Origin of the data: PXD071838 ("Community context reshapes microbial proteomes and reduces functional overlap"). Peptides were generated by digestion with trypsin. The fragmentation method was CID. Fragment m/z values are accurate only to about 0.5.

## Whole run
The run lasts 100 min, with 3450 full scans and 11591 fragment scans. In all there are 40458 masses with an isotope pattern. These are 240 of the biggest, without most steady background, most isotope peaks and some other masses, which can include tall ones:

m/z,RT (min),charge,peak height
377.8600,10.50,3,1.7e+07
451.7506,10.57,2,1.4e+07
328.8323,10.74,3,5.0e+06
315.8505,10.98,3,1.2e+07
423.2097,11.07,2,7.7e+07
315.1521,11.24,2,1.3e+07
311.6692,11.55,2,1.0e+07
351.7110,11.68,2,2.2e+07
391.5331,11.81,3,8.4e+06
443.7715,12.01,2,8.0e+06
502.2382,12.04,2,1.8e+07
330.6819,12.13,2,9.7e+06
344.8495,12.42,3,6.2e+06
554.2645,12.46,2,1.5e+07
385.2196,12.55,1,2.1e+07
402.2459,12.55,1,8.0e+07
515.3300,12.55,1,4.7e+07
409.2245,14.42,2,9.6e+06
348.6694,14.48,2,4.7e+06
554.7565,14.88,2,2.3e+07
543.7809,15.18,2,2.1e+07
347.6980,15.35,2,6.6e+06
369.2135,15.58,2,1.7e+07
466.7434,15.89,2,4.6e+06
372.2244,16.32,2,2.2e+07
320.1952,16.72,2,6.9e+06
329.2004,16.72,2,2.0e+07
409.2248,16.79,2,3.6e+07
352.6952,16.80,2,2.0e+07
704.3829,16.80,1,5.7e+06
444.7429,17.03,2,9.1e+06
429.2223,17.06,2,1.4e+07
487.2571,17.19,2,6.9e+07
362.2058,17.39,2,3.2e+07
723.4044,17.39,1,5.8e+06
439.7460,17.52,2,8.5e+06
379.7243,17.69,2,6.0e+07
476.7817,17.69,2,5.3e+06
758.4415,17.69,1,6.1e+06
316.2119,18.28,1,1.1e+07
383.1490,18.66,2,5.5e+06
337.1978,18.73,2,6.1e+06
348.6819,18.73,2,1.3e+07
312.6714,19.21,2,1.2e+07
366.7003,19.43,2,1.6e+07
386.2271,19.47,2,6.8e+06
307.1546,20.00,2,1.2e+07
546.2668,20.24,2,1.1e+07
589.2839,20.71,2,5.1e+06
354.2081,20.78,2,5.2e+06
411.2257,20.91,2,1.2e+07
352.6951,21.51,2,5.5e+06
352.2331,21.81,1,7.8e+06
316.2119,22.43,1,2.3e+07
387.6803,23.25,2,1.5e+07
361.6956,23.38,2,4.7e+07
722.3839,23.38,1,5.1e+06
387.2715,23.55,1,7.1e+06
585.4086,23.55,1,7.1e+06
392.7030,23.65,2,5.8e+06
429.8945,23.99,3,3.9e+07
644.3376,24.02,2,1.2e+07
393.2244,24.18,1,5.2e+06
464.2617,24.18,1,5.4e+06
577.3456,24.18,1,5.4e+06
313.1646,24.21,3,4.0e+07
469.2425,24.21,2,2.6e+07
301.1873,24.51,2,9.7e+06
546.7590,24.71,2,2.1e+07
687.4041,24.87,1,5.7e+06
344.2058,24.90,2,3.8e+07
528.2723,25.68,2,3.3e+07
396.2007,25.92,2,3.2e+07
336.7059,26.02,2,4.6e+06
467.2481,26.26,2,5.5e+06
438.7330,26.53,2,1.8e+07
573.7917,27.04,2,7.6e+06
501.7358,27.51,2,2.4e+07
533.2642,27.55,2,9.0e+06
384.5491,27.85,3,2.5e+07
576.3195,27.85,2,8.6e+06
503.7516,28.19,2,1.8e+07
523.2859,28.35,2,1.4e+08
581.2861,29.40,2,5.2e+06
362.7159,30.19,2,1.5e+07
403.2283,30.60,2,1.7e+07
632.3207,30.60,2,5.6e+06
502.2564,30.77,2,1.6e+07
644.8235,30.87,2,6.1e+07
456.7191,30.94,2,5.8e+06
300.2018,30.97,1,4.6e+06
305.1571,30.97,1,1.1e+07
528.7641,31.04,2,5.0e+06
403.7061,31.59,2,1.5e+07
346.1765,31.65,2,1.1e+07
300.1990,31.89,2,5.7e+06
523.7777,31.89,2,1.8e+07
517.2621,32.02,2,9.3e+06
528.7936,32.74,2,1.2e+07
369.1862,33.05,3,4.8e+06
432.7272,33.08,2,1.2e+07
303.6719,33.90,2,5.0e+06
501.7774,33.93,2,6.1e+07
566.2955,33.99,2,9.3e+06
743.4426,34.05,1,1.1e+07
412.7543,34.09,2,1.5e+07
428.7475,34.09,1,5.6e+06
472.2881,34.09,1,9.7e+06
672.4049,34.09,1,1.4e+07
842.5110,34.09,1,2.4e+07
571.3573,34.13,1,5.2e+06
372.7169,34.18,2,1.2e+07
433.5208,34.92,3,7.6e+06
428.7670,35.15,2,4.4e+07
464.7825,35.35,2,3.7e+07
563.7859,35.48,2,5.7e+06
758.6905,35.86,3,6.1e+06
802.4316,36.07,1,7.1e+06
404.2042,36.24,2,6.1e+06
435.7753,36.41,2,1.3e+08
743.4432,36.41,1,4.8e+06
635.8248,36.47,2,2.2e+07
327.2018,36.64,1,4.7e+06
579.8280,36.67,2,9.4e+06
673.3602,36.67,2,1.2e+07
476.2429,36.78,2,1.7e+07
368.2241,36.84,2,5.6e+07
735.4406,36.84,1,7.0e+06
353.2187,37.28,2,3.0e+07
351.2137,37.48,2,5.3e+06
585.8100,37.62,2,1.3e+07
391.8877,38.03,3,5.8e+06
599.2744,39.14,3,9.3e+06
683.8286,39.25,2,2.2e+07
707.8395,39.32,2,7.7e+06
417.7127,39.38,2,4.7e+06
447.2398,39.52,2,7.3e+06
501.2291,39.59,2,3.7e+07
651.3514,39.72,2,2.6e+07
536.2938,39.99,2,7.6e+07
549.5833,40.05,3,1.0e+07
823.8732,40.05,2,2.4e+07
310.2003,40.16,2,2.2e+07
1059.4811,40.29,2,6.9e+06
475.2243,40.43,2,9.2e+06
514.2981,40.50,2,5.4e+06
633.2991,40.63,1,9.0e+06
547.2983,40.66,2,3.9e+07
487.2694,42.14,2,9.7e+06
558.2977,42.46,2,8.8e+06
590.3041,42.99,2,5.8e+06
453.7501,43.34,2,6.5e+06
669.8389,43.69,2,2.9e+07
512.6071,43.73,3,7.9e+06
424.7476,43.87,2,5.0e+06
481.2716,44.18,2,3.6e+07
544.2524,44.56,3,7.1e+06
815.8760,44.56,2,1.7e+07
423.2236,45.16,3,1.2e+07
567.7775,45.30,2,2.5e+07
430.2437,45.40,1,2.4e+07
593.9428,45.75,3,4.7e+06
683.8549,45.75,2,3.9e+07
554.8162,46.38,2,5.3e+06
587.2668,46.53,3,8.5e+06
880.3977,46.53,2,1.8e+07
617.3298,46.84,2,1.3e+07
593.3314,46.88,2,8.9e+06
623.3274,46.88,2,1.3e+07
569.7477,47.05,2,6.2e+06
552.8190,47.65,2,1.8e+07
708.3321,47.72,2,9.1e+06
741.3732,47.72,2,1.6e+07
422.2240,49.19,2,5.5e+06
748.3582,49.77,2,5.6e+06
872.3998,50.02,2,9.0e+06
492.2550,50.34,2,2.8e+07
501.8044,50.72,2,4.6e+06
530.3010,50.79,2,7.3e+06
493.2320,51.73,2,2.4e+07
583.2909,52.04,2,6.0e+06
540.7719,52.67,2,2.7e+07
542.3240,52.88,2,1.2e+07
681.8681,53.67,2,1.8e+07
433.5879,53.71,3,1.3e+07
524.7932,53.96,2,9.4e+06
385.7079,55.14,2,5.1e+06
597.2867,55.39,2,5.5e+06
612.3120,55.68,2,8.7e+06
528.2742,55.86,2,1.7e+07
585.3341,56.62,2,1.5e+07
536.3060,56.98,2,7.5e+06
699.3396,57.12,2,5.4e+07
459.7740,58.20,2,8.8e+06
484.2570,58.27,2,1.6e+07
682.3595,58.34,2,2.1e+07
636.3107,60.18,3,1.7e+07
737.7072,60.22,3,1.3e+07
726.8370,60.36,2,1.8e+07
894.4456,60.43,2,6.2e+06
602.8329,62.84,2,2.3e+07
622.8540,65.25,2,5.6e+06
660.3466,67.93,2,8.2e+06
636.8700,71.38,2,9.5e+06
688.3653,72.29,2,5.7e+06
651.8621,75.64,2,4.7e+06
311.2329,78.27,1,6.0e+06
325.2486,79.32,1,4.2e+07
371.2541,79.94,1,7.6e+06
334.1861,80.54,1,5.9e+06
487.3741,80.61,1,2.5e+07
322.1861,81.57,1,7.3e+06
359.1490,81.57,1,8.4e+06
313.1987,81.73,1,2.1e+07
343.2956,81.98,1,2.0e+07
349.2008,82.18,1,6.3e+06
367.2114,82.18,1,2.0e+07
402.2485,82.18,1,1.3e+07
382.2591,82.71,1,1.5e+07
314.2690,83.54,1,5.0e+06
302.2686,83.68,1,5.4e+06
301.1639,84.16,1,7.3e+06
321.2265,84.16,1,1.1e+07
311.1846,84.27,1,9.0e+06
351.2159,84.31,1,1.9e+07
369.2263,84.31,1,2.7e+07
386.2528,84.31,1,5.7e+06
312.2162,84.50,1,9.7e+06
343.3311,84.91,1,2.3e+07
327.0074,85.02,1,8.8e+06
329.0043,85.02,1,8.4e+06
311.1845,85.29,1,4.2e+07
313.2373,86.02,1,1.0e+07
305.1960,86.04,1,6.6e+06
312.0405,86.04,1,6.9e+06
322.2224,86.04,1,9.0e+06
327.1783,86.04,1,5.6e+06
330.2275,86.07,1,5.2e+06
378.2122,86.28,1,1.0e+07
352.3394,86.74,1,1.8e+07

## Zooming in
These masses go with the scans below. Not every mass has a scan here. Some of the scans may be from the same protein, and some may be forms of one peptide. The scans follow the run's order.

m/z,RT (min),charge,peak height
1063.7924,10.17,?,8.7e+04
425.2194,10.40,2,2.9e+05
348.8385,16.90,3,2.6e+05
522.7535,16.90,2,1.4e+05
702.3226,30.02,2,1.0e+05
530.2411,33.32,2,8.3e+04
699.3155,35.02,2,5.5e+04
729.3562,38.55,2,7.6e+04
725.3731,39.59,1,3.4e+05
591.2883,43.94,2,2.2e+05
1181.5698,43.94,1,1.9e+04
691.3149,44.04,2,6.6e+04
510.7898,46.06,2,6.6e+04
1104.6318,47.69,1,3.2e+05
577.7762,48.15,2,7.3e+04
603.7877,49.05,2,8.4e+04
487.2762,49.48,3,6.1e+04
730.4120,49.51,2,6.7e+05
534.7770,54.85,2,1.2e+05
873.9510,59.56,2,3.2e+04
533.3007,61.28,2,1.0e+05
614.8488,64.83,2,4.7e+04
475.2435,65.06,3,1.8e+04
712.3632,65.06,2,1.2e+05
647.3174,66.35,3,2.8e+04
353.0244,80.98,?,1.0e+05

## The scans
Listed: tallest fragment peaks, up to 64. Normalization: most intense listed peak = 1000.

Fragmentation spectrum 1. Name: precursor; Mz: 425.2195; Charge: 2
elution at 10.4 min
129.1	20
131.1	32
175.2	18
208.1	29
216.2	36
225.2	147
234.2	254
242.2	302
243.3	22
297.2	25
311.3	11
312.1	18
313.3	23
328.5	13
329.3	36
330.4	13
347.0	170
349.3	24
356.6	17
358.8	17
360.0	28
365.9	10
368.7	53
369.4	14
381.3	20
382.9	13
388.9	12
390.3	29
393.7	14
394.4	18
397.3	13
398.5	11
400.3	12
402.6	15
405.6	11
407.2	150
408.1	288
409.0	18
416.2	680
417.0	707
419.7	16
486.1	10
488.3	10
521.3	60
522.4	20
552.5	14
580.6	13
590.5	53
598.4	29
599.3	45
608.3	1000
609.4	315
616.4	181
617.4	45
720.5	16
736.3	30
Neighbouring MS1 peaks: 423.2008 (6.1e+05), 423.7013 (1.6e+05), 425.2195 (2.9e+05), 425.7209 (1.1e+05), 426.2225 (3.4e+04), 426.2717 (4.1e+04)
Fragment annotation: 216.2 [y2-H2O] | 225.2 [b2-NH3] | 234.2 [y2] | 242.2 [b2] | 329.3 [b3] | 349.3 [y3] | 368.7 [y7(2+)] | 416.2 [prec-H2O(2+)] | 521.3 [y5] | 522.4 [y5 iso1] | 590.5 [y6-H2O] | 598.4 [b6-H2O] | 599.3 [b6-NH3] | 608.3 [y6] | 609.4 [y6 iso1] | 616.4 [b6] | 617.4 [b6 iso1] | 736.3 [y7]
Top hit: LQSTADSK
P(correct): 98%
Alternative assignments: none close
Protein: L-fucose isomerase (SAMN02745229_03250, A0A1M6BYV3, Butyrivibrio fibrisolvens)

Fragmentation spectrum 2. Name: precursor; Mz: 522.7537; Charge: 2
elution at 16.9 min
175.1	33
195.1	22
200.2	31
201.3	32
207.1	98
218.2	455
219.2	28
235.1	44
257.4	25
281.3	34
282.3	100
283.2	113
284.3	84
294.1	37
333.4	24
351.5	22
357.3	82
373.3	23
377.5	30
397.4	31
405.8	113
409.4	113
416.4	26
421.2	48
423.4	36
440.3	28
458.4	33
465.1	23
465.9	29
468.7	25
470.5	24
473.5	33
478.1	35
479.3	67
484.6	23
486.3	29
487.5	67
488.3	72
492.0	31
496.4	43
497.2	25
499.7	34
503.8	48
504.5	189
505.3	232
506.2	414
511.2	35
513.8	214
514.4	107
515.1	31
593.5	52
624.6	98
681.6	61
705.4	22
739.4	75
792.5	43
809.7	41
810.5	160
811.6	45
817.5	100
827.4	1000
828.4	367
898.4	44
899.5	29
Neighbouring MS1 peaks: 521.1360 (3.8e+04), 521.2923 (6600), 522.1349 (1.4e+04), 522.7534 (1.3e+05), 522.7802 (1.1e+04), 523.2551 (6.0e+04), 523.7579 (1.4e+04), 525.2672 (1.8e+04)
Fragment annotation: 200.2 [y2-H2O] | 207.1 [a2] | 218.2 [y2] | 235.1 [b2] | 333.4 [y3] | 405.8 [y7(2+)] | 421.2 [b4] | 479.3 [y4-NH3] | 496.4 [y4] | 513.8 [prec-H2O(2+)] | 624.6 [y5] | 739.4 [y6] | 792.5 [y7-H2O] | 810.5 [y7] | 811.6 [y7 iso1] | 827.4 [b7] | 828.4 [b7 iso1]
Top hit: AYADKYDAK
P(correct): 99%
Alternative assignments: none close
Protein: L-fucose isomerase (SAMN02745229_03250, A0A1M6BYV3, Butyrivibrio fibrisolvens)

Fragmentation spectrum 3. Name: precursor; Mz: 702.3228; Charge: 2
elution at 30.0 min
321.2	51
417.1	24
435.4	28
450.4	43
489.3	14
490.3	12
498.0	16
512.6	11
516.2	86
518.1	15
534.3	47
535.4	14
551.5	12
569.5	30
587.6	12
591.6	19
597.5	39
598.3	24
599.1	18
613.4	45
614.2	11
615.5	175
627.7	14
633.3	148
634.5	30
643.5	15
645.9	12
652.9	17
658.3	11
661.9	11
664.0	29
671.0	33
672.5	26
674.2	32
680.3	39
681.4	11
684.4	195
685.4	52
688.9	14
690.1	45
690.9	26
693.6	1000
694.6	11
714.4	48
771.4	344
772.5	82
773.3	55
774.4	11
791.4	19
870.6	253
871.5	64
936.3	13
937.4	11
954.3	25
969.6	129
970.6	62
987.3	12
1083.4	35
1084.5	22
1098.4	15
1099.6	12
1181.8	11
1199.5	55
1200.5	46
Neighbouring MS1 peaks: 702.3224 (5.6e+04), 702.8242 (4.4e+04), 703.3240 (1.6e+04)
Fragment annotation: 321.2 [y3] | 417.1 [b4-H2O] | 435.4 [b4] | 450.4 [y4] | 516.2 [b5-H2O] | 534.3 [b5] | 535.4 [b5 iso1] | 613.4 [y5] | 614.2 [y5 iso1] | 615.5 [b6-H2O] | 633.3 [b6] | 672.5 [b7-H2O] | 690.1 [b7] | 693.6 [prec-H2O(2+)] | 714.4 [y6] | 771.4 [y7] | 772.5 [y7 iso1] | 870.6 [y8] | 871.5 [y8 iso1] | 954.3 [b9] | 969.6 [y9] | 970.6 [y9 iso1] | 1083.4 [b10] | 1084.5 [b10 iso1] | 1199.5 [y11] | 1200.5 [y11 iso1]
Top hit: GM(+15.99)TEVVGTYESSK
P(correct): 99%
Alternative assignments: none close
Protein: Ribonuclease R (rnr, A0A1M5QF92, Butyrivibrio fibrisolvens)

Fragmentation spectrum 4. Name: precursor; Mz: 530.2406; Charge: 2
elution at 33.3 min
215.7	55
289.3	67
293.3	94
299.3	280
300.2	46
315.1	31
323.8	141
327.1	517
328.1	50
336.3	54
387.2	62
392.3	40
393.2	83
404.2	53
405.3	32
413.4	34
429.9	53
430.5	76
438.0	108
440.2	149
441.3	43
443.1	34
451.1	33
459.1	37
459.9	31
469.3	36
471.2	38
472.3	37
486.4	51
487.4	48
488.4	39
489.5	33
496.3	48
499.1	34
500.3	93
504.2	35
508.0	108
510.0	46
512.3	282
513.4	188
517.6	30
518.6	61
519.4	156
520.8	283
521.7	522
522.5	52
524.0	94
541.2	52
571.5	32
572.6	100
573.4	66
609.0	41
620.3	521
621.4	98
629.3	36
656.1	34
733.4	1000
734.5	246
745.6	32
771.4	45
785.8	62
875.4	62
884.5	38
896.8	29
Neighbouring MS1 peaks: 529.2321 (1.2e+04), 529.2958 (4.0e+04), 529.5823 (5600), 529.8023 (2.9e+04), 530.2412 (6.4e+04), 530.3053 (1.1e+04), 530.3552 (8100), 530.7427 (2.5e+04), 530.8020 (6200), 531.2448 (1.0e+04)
Fragment annotation: 289.3 [y2] | 299.3 [a2] | 327.1 [b2] | 387.2 [y3-NH3] | 404.2 [y3] | 440.2 [b3] | 441.3 [b3 iso1] | 519.4 [y4] | 521.7 [prec-H2O(2+)] | 541.2 [b4] | 620.3 [y5] | 621.4 [y5 iso1] | 733.4 [y6] | 734.5 [y6 iso1] | 771.4 [b6]
Top hit: YYITDDNR
P(correct): 99%
Alternative assignments: none close
Protein: Glutamate synthase (Ferredoxin) (SAMN02745229_03895, A0A1M6FDK2, Butyrivibrio fibrisolvens)

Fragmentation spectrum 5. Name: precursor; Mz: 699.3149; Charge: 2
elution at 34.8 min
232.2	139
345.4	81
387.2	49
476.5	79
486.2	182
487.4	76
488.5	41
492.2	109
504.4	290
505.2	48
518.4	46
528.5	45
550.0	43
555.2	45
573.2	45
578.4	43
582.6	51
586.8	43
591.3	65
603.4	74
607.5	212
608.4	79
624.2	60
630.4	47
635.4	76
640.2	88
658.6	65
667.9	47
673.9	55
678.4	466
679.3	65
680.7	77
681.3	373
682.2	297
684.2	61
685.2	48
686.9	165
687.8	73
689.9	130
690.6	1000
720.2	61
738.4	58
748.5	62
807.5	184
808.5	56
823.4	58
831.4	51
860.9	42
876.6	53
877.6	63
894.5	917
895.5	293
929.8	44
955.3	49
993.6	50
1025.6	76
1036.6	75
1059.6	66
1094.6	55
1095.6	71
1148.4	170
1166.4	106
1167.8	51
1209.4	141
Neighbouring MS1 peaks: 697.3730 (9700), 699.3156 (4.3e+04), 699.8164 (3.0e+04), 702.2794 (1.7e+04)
Fragment annotation: 232.2 [y2] | 345.4 [y3] | 387.2 [b4-H2O] | 486.2 [b5-H2O] | 487.4 [b5-H2O iso1] | 492.2 [y4] | 504.4 [b5] | 505.2 [b5 iso1] | 591.3 [b6] | 607.5 [y5] | 608.4 [y5 iso1] | 678.4 [y6] | 679.3 [y6 iso1] | 690.6 [prec-H2O(2+)] | 720.2 [b7] | 807.5 [y7] | 808.5 [y7 iso1] | 876.6 [y8-H2O] | 894.5 [y8] | 895.5 [y8 iso1] | 993.6 [y9] | 1094.6 [y10] | 1148.4 [b11-H2O] | 1166.4 [b11] | 1209.4 [y11]
Top hit: TSDTVSEADM(+15.99)LGR
P(correct): 99%
Alternative assignments: none close
Protein: Ribonuclease R (rnr, A0A1M5QF92, Butyrivibrio fibrisolvens)

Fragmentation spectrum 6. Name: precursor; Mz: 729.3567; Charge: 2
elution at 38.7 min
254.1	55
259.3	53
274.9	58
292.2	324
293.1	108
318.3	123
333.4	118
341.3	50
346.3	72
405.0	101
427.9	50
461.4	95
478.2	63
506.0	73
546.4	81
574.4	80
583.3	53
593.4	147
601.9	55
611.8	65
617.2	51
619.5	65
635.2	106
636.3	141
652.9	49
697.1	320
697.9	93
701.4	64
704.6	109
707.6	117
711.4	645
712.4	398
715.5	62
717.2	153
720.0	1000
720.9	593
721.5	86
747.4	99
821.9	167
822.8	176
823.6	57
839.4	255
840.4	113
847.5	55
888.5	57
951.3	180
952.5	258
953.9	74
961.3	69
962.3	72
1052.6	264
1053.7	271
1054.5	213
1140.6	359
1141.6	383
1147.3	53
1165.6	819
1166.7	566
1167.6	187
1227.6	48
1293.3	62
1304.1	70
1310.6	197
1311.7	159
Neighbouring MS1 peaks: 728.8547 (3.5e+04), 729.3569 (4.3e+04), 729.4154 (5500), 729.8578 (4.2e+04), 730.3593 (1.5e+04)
Fragment annotation: 318.3 [b3] | 333.4 [y3] | 405.0 [b4] | 461.4 [y4] | 478.2 [a5] | 619.5 [b6] | 711.4 [y6] | 720.0 [prec-H2O(2+)] | 747.4 [b7] | 839.4 [y7] | 840.4 [y7 iso1] | 952.5 [y8] | 1053.7 [y9] | 1054.5 [y9 iso1] | 1140.6 [y10] | 1310.6 [y12] | 1311.7 [y12 iso1]
Top hit: M(+15.99)GISTLQSYQSAR
P(correct): 99%
Alternative assignments: none close
Protein: Glutamate synthase (Ferredoxin) (SAMN02745229_03895, A0A1M6FDK2, Butyrivibrio fibrisolvens)

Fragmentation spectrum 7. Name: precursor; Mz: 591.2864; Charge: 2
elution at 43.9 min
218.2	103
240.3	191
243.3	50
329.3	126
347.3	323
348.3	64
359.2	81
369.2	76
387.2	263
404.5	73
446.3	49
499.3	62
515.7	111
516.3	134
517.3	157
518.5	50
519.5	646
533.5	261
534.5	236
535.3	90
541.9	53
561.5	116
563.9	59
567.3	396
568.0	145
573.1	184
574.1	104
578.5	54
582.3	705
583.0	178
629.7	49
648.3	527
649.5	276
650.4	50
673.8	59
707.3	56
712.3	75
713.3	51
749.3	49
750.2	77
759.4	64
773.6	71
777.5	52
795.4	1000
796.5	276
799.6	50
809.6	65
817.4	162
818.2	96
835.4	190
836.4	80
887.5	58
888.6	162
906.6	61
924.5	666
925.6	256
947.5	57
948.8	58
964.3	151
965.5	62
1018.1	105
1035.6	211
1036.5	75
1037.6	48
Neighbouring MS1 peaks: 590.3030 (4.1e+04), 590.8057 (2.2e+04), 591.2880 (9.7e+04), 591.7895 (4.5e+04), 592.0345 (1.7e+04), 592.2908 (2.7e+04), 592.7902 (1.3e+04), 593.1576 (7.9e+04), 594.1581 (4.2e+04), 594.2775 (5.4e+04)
Fragment annotation: 218.2 [y2] | 240.3 [b3-H2O] | 329.3 [y3-H2O] | 347.3 [y3] | 359.2 [a4] | 369.2 [b4-H2O] | 387.2 [b4] | 446.3 [y4] | 516.3 [b5-H2O or y5-NH3] | 519.5 [y9(2+)] | 533.5 [y5] | 582.3 [prec-H2O(2+)] | 648.3 [y6] | 649.5 [y6 iso1] | 777.5 [y7-H2O] | 795.4 [y7] | 796.5 [y7 iso1] | 817.4 [b8-H2O] | 818.2 [b8-H2O iso1] | 835.4 [b8] | 836.4 [b8 iso1] | 906.6 [y8-H2O] | 924.5 [y8] | 925.6 [y8 iso1] | 947.5 [b9-NH3] | 1035.6 [b10] | 1036.5 [b10 iso1]
Top hit: GSIEFDSVEAK
P(correct): 99%
Alternative assignments: none close
Protein: Ribonuclease R (rnr, A0A1M5QF92, Butyrivibrio fibrisolvens)

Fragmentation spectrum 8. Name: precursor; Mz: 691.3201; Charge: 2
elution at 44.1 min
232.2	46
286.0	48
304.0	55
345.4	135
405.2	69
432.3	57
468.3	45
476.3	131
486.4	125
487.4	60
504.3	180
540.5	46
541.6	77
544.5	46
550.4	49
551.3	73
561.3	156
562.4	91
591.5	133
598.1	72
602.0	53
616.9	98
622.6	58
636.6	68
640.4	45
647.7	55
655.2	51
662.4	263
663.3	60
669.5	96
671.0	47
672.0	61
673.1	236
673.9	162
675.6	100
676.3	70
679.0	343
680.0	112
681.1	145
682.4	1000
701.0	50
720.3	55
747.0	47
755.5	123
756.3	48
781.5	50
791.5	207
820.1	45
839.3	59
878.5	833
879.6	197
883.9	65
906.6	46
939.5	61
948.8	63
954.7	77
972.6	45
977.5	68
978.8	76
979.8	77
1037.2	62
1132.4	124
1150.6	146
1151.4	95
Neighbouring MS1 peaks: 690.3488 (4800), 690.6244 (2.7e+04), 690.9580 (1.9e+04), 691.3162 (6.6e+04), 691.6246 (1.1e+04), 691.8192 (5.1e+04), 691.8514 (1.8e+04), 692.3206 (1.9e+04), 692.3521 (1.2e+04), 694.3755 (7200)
Against scan 5, this peptide measures about 15.99 Da lighter. Recurring here: scan 5's b5, b7, y2 and y3. Moved by the same mass: scan 5's b11 to 1150.6, y4 to 476.3, y6 to 662.4, y8 to 878.5, y9 to 977.5.
Fragment annotation: 232.2 [y2] | 345.4 [y3] | 405.2 [b4] | 476.3 [y4] | 486.4 [b5-H2O] | 504.3 [b5] | 591.5 [y5 or b6] | 662.4 [y6] | 663.3 [y6 iso1] | 682.4 [prec-H2O(2+)] | 720.3 [b7] | 791.5 [y7 or b8] | 878.5 [y8] | 879.6 [y8 iso1] | 977.5 [y9] | 1150.6 [b11] | 1151.4 [b11 iso1]
Top hit: TSDTVSEADMLGR
P(correct): 99%
Alternative assignments: none close
Protein: Ribonuclease R (rnr, A0A1M5QF92, Butyrivibrio fibrisolvens)

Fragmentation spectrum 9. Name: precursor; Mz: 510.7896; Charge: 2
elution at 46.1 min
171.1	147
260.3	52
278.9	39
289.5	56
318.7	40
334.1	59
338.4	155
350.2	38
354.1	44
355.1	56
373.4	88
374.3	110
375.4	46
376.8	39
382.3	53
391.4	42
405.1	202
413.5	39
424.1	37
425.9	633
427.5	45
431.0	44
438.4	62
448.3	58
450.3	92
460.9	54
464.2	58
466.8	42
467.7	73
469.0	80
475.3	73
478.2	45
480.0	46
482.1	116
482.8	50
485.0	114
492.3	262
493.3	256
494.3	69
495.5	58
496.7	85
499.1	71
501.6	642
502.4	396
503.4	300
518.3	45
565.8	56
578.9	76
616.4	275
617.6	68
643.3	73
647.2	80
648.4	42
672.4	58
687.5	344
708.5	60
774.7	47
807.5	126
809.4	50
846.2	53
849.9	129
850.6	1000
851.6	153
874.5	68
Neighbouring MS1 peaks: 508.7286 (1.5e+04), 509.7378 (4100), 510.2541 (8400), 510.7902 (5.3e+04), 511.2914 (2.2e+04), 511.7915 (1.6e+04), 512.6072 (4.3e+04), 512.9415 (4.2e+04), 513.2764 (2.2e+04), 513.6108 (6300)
Fragment annotation: 171.1 [b2] | 260.3 [y2] | 334.1 [b3] | 374.3 [y3] | 405.1 [b4] | 425.9 [y7(2+)] | 501.6 [prec-H2O(2+)] | 518.3 [b5] | 616.4 [y5] | 617.6 [y5 iso1] | 647.2 [b6] | 648.4 [b6 iso1] | 687.5 [y6] | 850.6 [y7] | 851.6 [y7 iso1] | 874.5 [b8]
Top hit: AVYALQ(+0.98)NLK
P(correct): 85%
Alternative assignments: AVYALQN(+0.98)LK (10%)
Protein: L-fucose isomerase (SAMN02745229_03250, A0A1M6BYV3, Butyrivibrio fibrisolvens)

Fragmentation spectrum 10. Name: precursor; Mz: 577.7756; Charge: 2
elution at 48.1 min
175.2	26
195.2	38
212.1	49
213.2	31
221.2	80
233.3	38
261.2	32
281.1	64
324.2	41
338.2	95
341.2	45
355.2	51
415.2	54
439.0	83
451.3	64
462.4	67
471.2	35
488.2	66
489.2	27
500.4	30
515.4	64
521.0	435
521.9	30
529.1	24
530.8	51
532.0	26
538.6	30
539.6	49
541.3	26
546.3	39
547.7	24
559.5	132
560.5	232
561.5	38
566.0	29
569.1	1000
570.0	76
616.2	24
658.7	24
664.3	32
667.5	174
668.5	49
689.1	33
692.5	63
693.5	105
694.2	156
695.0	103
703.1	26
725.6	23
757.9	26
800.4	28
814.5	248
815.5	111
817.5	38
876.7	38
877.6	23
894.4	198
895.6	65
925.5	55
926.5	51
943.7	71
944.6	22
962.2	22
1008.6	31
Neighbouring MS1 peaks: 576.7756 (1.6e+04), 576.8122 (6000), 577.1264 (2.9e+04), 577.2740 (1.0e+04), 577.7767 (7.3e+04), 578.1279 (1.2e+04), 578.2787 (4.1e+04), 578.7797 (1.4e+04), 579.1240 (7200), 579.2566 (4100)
Fragment annotation: 175.2 [y1] | 195.2 [b2-NH3] | 212.1 [b2] | 324.2 [b3-NH3] | 338.2 [y2] | 341.2 [b3] | 451.3 [y3] | 471.2 [b4-NH3] | 488.2 [b4] | 489.2 [b4 iso1] | 521.0 [y8(2+)] | 569.1 [prec-H2O(2+)] | 667.5 [y5] | 668.5 [y5 iso1] | 800.4 [b7-NH3] | 814.5 [y6] | 815.5 [y6 iso1] | 817.5 [b7] | 925.5 [y7-H2O]
Top hit: NPEFSELYR
P(correct): 99%
Alternative assignments: none close
Protein: Uncharacterized protein (SAMN02745229_04058, A0A1M6GAR0, Butyrivibrio fibrisolvens)

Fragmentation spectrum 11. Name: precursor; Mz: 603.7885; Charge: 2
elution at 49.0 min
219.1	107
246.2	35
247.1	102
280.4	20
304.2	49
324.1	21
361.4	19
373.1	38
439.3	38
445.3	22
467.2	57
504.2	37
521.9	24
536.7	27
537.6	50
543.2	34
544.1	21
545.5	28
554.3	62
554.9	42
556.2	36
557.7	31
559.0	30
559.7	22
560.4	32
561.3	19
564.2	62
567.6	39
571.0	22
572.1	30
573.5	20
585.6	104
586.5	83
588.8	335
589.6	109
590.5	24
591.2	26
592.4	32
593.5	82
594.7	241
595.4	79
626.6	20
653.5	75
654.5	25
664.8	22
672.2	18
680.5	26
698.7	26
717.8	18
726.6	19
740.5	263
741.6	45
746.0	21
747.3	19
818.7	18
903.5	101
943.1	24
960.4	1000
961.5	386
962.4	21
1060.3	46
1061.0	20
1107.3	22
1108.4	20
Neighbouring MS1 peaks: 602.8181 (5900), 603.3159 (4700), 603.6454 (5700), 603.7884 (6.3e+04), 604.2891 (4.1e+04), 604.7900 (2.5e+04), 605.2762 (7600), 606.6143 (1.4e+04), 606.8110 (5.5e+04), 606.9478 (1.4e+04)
Fragment annotation: 219.1 [a2] | 246.2 [y2] | 247.1 [b2] | 304.2 [b3] | 361.4 [y3] | 439.3 [a4] | 467.2 [b4] | 554.3 [b5] | 594.7 [prec-H2O(2+)] | 740.5 [y6] | 741.6 [y6 iso1] | 903.5 [y7] | 960.4 [y8] | 1060.3 [b9]
Top hit: VFGYSYEDVK
P(correct): 99%
Alternative assignments: none close
Protein: Glutamate synthase (Ferredoxin) (SAMN02745229_03895, A0A1M6FDK2, Butyrivibrio fibrisolvens)

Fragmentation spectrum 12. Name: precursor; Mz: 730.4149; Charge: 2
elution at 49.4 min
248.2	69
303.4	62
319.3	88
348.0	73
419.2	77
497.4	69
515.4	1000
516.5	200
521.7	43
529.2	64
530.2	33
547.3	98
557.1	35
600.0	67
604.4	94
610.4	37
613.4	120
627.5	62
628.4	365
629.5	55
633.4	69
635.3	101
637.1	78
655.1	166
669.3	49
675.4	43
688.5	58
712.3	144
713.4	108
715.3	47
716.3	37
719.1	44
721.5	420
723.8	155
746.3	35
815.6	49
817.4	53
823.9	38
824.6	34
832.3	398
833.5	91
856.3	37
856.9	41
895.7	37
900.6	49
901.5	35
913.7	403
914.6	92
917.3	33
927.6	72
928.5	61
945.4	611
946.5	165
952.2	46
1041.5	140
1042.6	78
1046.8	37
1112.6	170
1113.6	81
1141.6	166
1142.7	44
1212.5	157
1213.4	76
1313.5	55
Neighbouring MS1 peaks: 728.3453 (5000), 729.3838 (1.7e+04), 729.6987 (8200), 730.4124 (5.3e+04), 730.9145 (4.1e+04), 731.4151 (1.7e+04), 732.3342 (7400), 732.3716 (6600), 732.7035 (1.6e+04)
Fragment annotation: 248.2 [y2] | 319.3 [y3] | 348.0 [b3] | 419.2 [b4] | 497.4 [y5-H2O] | 515.4 [y5] | 516.5 [y5 iso1] | 529.2 [b5-H2O] | 547.3 [b5] | 604.4 [b6] | 610.4 [y6-H2O] | 613.4 [y12(2+)] | 628.4 [y6] | 629.5 [y6 iso1] | 715.3 [b7-H2O] | 721.5 [prec-H2O(2+)] | 832.3 [b8] | 833.5 [b8 iso1] | 913.7 [y9] | 914.6 [y9 iso1] | 927.6 [b9-H2O] | 945.4 [b9] | 946.5 [b9 iso1] | 1041.5 [y10] | 1112.6 [y11] | 1113.6 [y11 iso1] | 1141.6 [b11] | 1142.7 [b11 iso1] | 1212.5 [b12] | 1213.4 [b12 iso1] | 1313.5 [b13]
Top hit: AYIAQGEVLPVATK
P(correct): 99%
Alternative assignments: none close
Protein: L-fucose isomerase (SAMN02745229_03250, A0A1M6BYV3, Butyrivibrio fibrisolvens)

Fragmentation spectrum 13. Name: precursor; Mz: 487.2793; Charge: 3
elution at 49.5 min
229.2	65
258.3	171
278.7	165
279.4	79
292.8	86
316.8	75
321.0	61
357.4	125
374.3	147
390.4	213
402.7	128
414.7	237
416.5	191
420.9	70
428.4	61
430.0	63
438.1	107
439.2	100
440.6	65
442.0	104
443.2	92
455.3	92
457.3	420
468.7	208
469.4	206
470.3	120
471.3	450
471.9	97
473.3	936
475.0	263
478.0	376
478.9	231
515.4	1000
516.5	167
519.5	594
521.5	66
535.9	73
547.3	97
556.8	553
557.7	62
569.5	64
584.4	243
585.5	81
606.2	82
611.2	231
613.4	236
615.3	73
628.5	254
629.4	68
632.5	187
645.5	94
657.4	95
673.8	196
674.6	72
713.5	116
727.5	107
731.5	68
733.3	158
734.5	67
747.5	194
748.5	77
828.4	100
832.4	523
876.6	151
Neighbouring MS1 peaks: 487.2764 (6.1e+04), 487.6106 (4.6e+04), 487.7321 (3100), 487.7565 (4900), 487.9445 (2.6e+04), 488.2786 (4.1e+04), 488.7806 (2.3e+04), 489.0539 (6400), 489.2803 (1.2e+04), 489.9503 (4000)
Same neutral mass as scan 12, in a different charge state and at about the same time. Shared peaks include scan 12's b5, b8, y5, y6 and y12(2+).
Fragment annotation: 258.3 [y5(2+)] | 457.3 [y9(2+)] | 473.3 [b9(2+)] | 515.4 [y5] | 516.5 [y5 iso1] | 521.5 [y10(2+)] | 547.3 [b5] | 556.8 [y11(2+)] | 613.4 [y12(2+)] | 628.5 [y6] | 629.4 [y6 iso1] | 657.4 [b13(2+)] | 727.5 [y7] | 733.3 [b7] | 734.5 [b7 iso1] | 832.4 [b8]
Top hit: AYIAQGEVLPVATK
P(correct): 99%
Alternative assignments: none close
Protein: L-fucose isomerase (SAMN02745229_03250, A0A1M6BYV3, Butyrivibrio fibrisolvens)

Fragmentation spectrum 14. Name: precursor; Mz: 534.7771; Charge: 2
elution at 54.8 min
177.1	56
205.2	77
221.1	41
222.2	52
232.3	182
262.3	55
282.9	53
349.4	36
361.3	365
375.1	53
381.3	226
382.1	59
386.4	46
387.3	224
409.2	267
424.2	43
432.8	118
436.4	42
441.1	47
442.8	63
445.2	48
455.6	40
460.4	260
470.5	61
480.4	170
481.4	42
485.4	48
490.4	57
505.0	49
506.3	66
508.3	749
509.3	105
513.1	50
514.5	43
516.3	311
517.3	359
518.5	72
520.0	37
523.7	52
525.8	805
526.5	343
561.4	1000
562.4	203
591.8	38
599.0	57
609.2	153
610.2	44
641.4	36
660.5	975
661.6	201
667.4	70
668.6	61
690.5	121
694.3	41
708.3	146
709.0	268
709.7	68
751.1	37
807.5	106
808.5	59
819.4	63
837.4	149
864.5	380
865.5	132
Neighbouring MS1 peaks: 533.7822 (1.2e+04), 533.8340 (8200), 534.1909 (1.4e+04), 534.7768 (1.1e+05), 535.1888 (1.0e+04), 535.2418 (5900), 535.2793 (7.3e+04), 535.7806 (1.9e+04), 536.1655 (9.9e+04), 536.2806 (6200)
Fragment annotation: 177.1 [a2] | 205.2 [b2] | 232.3 [y2] | 262.3 [b3] | 361.3 [y3] | 381.3 [a4] | 409.2 [b4] | 432.8 [y8(2+)] | 460.4 [y4] | 480.4 [a5] | 490.4 [b5-H2O] | 508.3 [b5] | 509.3 [b5 iso1] | 525.8 [prec-H2O(2+)] | 561.4 [y5] | 562.4 [y5 iso1] | 609.2 [b6] | 610.2 [b6 iso1] | 660.5 [y6] | 661.6 [y6 iso1] | 690.5 [b7-H2O] | 708.3 [b7] | 807.5 [y7] | 808.5 [y7 iso1] | 819.4 [b8-H2O] | 837.4 [b8] | 864.5 [y8] | 865.5 [y8 iso1]
Top hit: GFGFVTVEGR
P(correct): 99%
Alternative assignments: none close
Protein: Ribonuclease R (rnr, A0A1M5QF92, Butyrivibrio fibrisolvens)

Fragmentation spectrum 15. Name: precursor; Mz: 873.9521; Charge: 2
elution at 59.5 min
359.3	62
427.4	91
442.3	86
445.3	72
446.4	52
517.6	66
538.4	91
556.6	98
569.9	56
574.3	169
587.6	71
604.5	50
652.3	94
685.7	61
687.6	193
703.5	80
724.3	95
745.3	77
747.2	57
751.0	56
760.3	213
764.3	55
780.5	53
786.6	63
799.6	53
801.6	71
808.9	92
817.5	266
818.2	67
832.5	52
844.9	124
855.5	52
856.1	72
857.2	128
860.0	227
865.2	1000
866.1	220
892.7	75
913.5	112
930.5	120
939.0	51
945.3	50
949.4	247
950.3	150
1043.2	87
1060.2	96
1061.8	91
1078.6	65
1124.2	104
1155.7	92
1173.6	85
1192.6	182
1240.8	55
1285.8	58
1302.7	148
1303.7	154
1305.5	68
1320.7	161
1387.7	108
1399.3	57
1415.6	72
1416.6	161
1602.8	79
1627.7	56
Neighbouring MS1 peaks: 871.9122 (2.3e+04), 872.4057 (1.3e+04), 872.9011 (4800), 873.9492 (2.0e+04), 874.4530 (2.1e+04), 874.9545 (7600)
Fragment annotation: 427.4 [b4 or y4-H2O] | 445.3 [y4] | 538.4 [b5-NH3] | 574.3 [y5] | 652.3 [b6-NH3] | 687.6 [y6] | 786.6 [y7] | 817.5 [y14(2+)] | 865.2 [prec-H2O(2+)] | 949.4 [y8] | 950.3 [y8 iso1] | 1078.6 [y9] | 1155.7 [b10-H2O] | 1173.6 [b10] | 1192.6 [y10] | 1302.7 [b11] | 1303.7 [y11-NH3] | 1320.7 [y11] | 1387.7 [a12] | 1415.6 [b12]
Top hit: LPTDQNEYVLEIANK
P(correct): 99%
Alternative assignments: none close
Protein: Uncharacterized protein (SAMN02745229_04058, A0A1M6GAR0, Butyrivibrio fibrisolvens)

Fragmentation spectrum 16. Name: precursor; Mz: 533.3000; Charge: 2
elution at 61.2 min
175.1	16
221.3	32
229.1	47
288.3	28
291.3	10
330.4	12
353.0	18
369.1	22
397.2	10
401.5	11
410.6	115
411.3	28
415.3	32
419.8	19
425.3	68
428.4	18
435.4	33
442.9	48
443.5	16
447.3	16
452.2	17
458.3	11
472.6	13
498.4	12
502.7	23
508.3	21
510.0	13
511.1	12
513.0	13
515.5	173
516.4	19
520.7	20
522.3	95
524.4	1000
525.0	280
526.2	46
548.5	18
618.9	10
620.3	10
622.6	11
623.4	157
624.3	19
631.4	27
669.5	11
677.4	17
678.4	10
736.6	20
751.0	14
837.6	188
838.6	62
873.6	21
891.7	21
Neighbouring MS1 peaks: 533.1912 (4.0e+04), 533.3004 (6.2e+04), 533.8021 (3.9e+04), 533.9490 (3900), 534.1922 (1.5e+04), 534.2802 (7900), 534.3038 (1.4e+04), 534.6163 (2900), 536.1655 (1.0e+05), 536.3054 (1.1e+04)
Fragment annotation: 229.1 [b2] | 288.3 [y2] | 369.1 [y6(2+)] | 410.6 [y7-H2O(2+)] | 415.3 [a4] | 425.3 [b4-H2O] | 435.4 [y3] | 522.3 [y4] | 524.4 [prec-H2O(2+)] | 526.2 [b5-H2O] | 623.4 [y5] | 624.3 [y5 iso1] | 631.4 [b6] | 837.6 [y7] | 838.6 [y7 iso1] | 873.6 [b8-H2O] | 891.7 [b8]
Top hit: IDTLTSFIR
P(correct): 99%
Alternative assignments: none close
Protein: Ribonuclease R (rnr, A0A1M5QF92, Butyrivibrio fibrisolvens)

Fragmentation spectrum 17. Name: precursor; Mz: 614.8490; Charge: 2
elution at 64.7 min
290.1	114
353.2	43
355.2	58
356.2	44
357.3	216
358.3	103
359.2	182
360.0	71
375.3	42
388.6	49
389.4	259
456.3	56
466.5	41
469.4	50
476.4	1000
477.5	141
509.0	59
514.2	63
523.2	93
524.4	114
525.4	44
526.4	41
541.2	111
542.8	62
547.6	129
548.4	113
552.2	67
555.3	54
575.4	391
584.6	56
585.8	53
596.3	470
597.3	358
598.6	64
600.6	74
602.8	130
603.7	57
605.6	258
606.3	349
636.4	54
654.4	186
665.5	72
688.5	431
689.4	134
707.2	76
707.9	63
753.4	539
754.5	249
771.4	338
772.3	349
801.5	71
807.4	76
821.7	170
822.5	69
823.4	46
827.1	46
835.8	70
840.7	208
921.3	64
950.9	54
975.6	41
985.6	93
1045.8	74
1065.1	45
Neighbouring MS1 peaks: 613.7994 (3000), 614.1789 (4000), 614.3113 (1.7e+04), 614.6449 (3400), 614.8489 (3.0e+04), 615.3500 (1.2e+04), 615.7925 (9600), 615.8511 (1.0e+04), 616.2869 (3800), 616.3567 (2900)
Fragment annotation: 290.1 [y2] | 389.4 [y3] | 476.4 [y4] | 477.5 [y4 iso1] | 523.2 [b5-H2O or y9(2+)] | 524.4 [b5-NH3] | 525.4 [b5-NH3 iso1] | 541.2 [b5] | 575.4 [y5] | 606.3 [prec-H2O(2+)] | 636.4 [b6-H2O] | 654.4 [b6] | 688.5 [y6] | 689.4 [y6 iso1] | 753.4 [b7] | 754.5 [b7 iso1] | 801.5 [y7] | 822.5 [b8-H2O] | 823.4 [b8-H2O iso1] | 840.7 [b8]
Top hit: ALDQLLVSVDR
P(correct): 99%
Alternative assignments: none close
Protein: Glutamate synthase (Ferredoxin) (SAMN02745229_03895, A0A1M6FDK2, Butyrivibrio fibrisolvens)

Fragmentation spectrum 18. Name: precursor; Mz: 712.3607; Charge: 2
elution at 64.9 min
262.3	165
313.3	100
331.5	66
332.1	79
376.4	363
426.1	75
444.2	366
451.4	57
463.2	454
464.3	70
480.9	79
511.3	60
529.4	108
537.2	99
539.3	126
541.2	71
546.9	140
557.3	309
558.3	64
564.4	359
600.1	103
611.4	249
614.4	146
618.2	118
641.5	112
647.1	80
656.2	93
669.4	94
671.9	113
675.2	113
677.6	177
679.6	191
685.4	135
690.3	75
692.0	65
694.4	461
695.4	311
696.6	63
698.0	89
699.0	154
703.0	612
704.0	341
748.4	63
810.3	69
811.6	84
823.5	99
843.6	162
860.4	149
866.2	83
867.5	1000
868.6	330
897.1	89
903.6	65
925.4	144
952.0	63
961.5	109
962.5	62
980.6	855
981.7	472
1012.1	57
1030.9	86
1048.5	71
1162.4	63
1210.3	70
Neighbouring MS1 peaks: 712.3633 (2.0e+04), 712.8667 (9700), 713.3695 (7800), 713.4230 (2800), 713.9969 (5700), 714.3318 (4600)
Fragment annotation: 262.3 [y2] | 313.3 [b4-H2O] | 376.4 [y3] | 444.2 [b5] | 463.2 [y4] | 464.3 [y4 iso1] | 529.4 [a6] | 539.3 [b6-H2O] | 557.3 [b6] | 558.3 [b6 iso1] | 564.4 [y5] | 611.4 [y12(2+)] | 614.4 [b7] | 685.4 [a8] | 694.4 [y6-NH3] | 703.0 [prec-H2O(2+)] | 810.3 [y7] | 860.4 [b9] | 867.5 [y8] | 868.6 [y8 iso1] | 961.5 [b10] | 980.6 [y9] | 981.7 [y9 iso1] | 1048.5 [b11]
Top hit: SDAGIIGVFTSNSR
P(correct): 99%
Alternative assignments: none close
Protein: Ribonuclease R (rnr, A0A1M5QF92, Butyrivibrio fibrisolvens)

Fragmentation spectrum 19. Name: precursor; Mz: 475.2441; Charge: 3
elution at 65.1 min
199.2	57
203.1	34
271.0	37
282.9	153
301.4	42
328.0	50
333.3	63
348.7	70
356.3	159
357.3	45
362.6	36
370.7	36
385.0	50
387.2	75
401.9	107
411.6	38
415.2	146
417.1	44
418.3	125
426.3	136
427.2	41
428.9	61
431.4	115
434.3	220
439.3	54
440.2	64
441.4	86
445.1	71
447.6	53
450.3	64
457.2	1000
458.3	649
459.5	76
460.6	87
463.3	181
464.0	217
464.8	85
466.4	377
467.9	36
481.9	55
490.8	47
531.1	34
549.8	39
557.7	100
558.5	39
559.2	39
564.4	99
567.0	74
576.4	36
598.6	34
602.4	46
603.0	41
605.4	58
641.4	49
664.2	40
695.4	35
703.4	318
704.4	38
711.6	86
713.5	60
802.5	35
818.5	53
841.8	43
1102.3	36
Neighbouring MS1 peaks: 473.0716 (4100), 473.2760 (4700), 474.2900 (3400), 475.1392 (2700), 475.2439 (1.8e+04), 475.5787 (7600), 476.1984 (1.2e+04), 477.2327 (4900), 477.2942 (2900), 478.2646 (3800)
The same neutral mass as scan 18, in a different charge state and at about the same time. Shared peaks include scan 18's b6, y4 and y5.
Fragment annotation: 203.1 [b2] | 282.9 [y5(2+)] | 356.3 [y6(2+)] | 426.3 [b5-H2O] | 427.2 [b5-H2O iso1] | 434.3 [y8(2+)] | 463.3 [y4] | 557.7 [b6] | 558.5 [b6 iso1] | 564.4 [y5] | 711.6 [y6] | 713.5 [b8]
Top hit: SDAGIIGVFTSNSR
P(correct): 90%
Alternative assignments: none close
Protein: Ribonuclease R (rnr, A0A1M5QF92, Butyrivibrio fibrisolvens)

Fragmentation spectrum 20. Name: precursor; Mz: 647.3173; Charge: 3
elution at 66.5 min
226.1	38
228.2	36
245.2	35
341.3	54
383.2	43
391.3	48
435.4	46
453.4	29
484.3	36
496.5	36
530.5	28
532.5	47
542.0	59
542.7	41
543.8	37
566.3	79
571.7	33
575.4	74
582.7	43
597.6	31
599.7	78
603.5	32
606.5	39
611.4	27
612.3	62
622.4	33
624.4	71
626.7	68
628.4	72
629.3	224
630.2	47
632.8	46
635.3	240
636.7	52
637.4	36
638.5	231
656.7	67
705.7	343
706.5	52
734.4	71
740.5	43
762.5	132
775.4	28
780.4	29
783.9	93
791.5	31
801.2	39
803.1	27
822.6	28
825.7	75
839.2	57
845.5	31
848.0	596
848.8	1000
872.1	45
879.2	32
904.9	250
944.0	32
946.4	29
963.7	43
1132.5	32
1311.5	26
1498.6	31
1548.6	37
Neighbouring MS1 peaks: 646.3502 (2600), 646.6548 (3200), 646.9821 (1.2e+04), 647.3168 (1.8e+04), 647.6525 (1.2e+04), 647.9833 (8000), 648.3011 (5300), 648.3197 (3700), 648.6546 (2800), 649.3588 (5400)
Fragment annotation: nothing assigned
Top hit: no reliable match

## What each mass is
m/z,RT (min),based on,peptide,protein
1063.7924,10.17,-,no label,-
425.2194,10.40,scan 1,LQSTADSK,L-fucose isomerase (A0A1M6BYV3)
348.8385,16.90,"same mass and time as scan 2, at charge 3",AYADKYDAK,L-fucose isomerase (A0A1M6BYV3)
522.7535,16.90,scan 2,AYADKYDAK,L-fucose isomerase (A0A1M6BYV3)
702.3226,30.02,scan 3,GM(+15.99)TEVVGTYESSK,rnr
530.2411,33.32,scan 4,YYITDDNR,Glutamate synthase (Ferredoxin) (A0A1M6FDK2)
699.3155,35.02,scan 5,TSDTVSEADM(+15.99)LGR,rnr
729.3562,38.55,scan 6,M(+15.99)GISTLQSYQSAR,Glutamate synthase (Ferredoxin) (A0A1M6FDK2)
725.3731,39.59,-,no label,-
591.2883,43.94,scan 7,GSIEFDSVEAK,rnr
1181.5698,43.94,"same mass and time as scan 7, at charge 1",GSIEFDSVEAK,rnr
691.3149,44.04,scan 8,TSDTVSEADMLGR,rnr
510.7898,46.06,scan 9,AVYALQ(+0.98)NLK (site uncertain),L-fucose isomerase (A0A1M6BYV3)
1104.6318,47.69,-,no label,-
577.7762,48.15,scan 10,NPEFSELYR,Uncharacterized protein (A0A1M6GAR0)
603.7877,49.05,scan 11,VFGYSYEDVK,Glutamate synthase (Ferredoxin) (A0A1M6FDK2)
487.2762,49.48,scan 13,AYIAQGEVLPVATK,L-fucose isomerase (A0A1M6BYV3)
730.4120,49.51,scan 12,AYIAQGEVLPVATK,L-fucose isomerase (A0A1M6BYV3)
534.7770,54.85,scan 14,GFGFVTVEGR,rnr
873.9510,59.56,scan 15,LPTDQNEYVLEIANK,Uncharacterized protein (A0A1M6GAR0)
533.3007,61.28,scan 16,IDTLTSFIR,rnr
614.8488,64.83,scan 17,ALDQLLVSVDR,Glutamate synthase (Ferredoxin) (A0A1M6FDK2)
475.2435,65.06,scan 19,SDAGIIGVFTSNSR,rnr
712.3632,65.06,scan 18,SDAGIIGVFTSNSR,rnr
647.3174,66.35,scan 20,no label,-
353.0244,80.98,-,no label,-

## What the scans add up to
- Scans 1, 2, 9, 12 and 13: 4 peptides of L-fucose isomerase (SAMN02745229_03250, A0A1M6BYV3, Butyrivibrio fibrisolvens). These scans cover residues 34-42, 161-169, 399-406 and 409-422 of its 494 residues.
- Scans 3, 5, 7, 8, 14, 16, 18 and 19: 6 peptides of Ribonuclease R (rnr, A0A1M5QF92, Butyrivibrio fibrisolvens). These scans cover residues 78-101, 145-157, 247-259, 425-435 and 494-502 of its 915 residues.
- Scans 4, 6, 11 and 17: 4 peptides of Glutamate synthase (Ferredoxin) (SAMN02745229_03895, A0A1M6FDK2, Butyrivibrio fibrisolvens). These scans cover residues 375-382, 471-480, 602-612 and 727-739 of its 1515 residues.
- Scans 10 and 15: 2 peptides of Uncharacterized protein (SAMN02745229_04058, A0A1M6GAR0, Butyrivibrio fibrisolvens). These scans cover residues 122-130 and 468-482 of its 513 residues.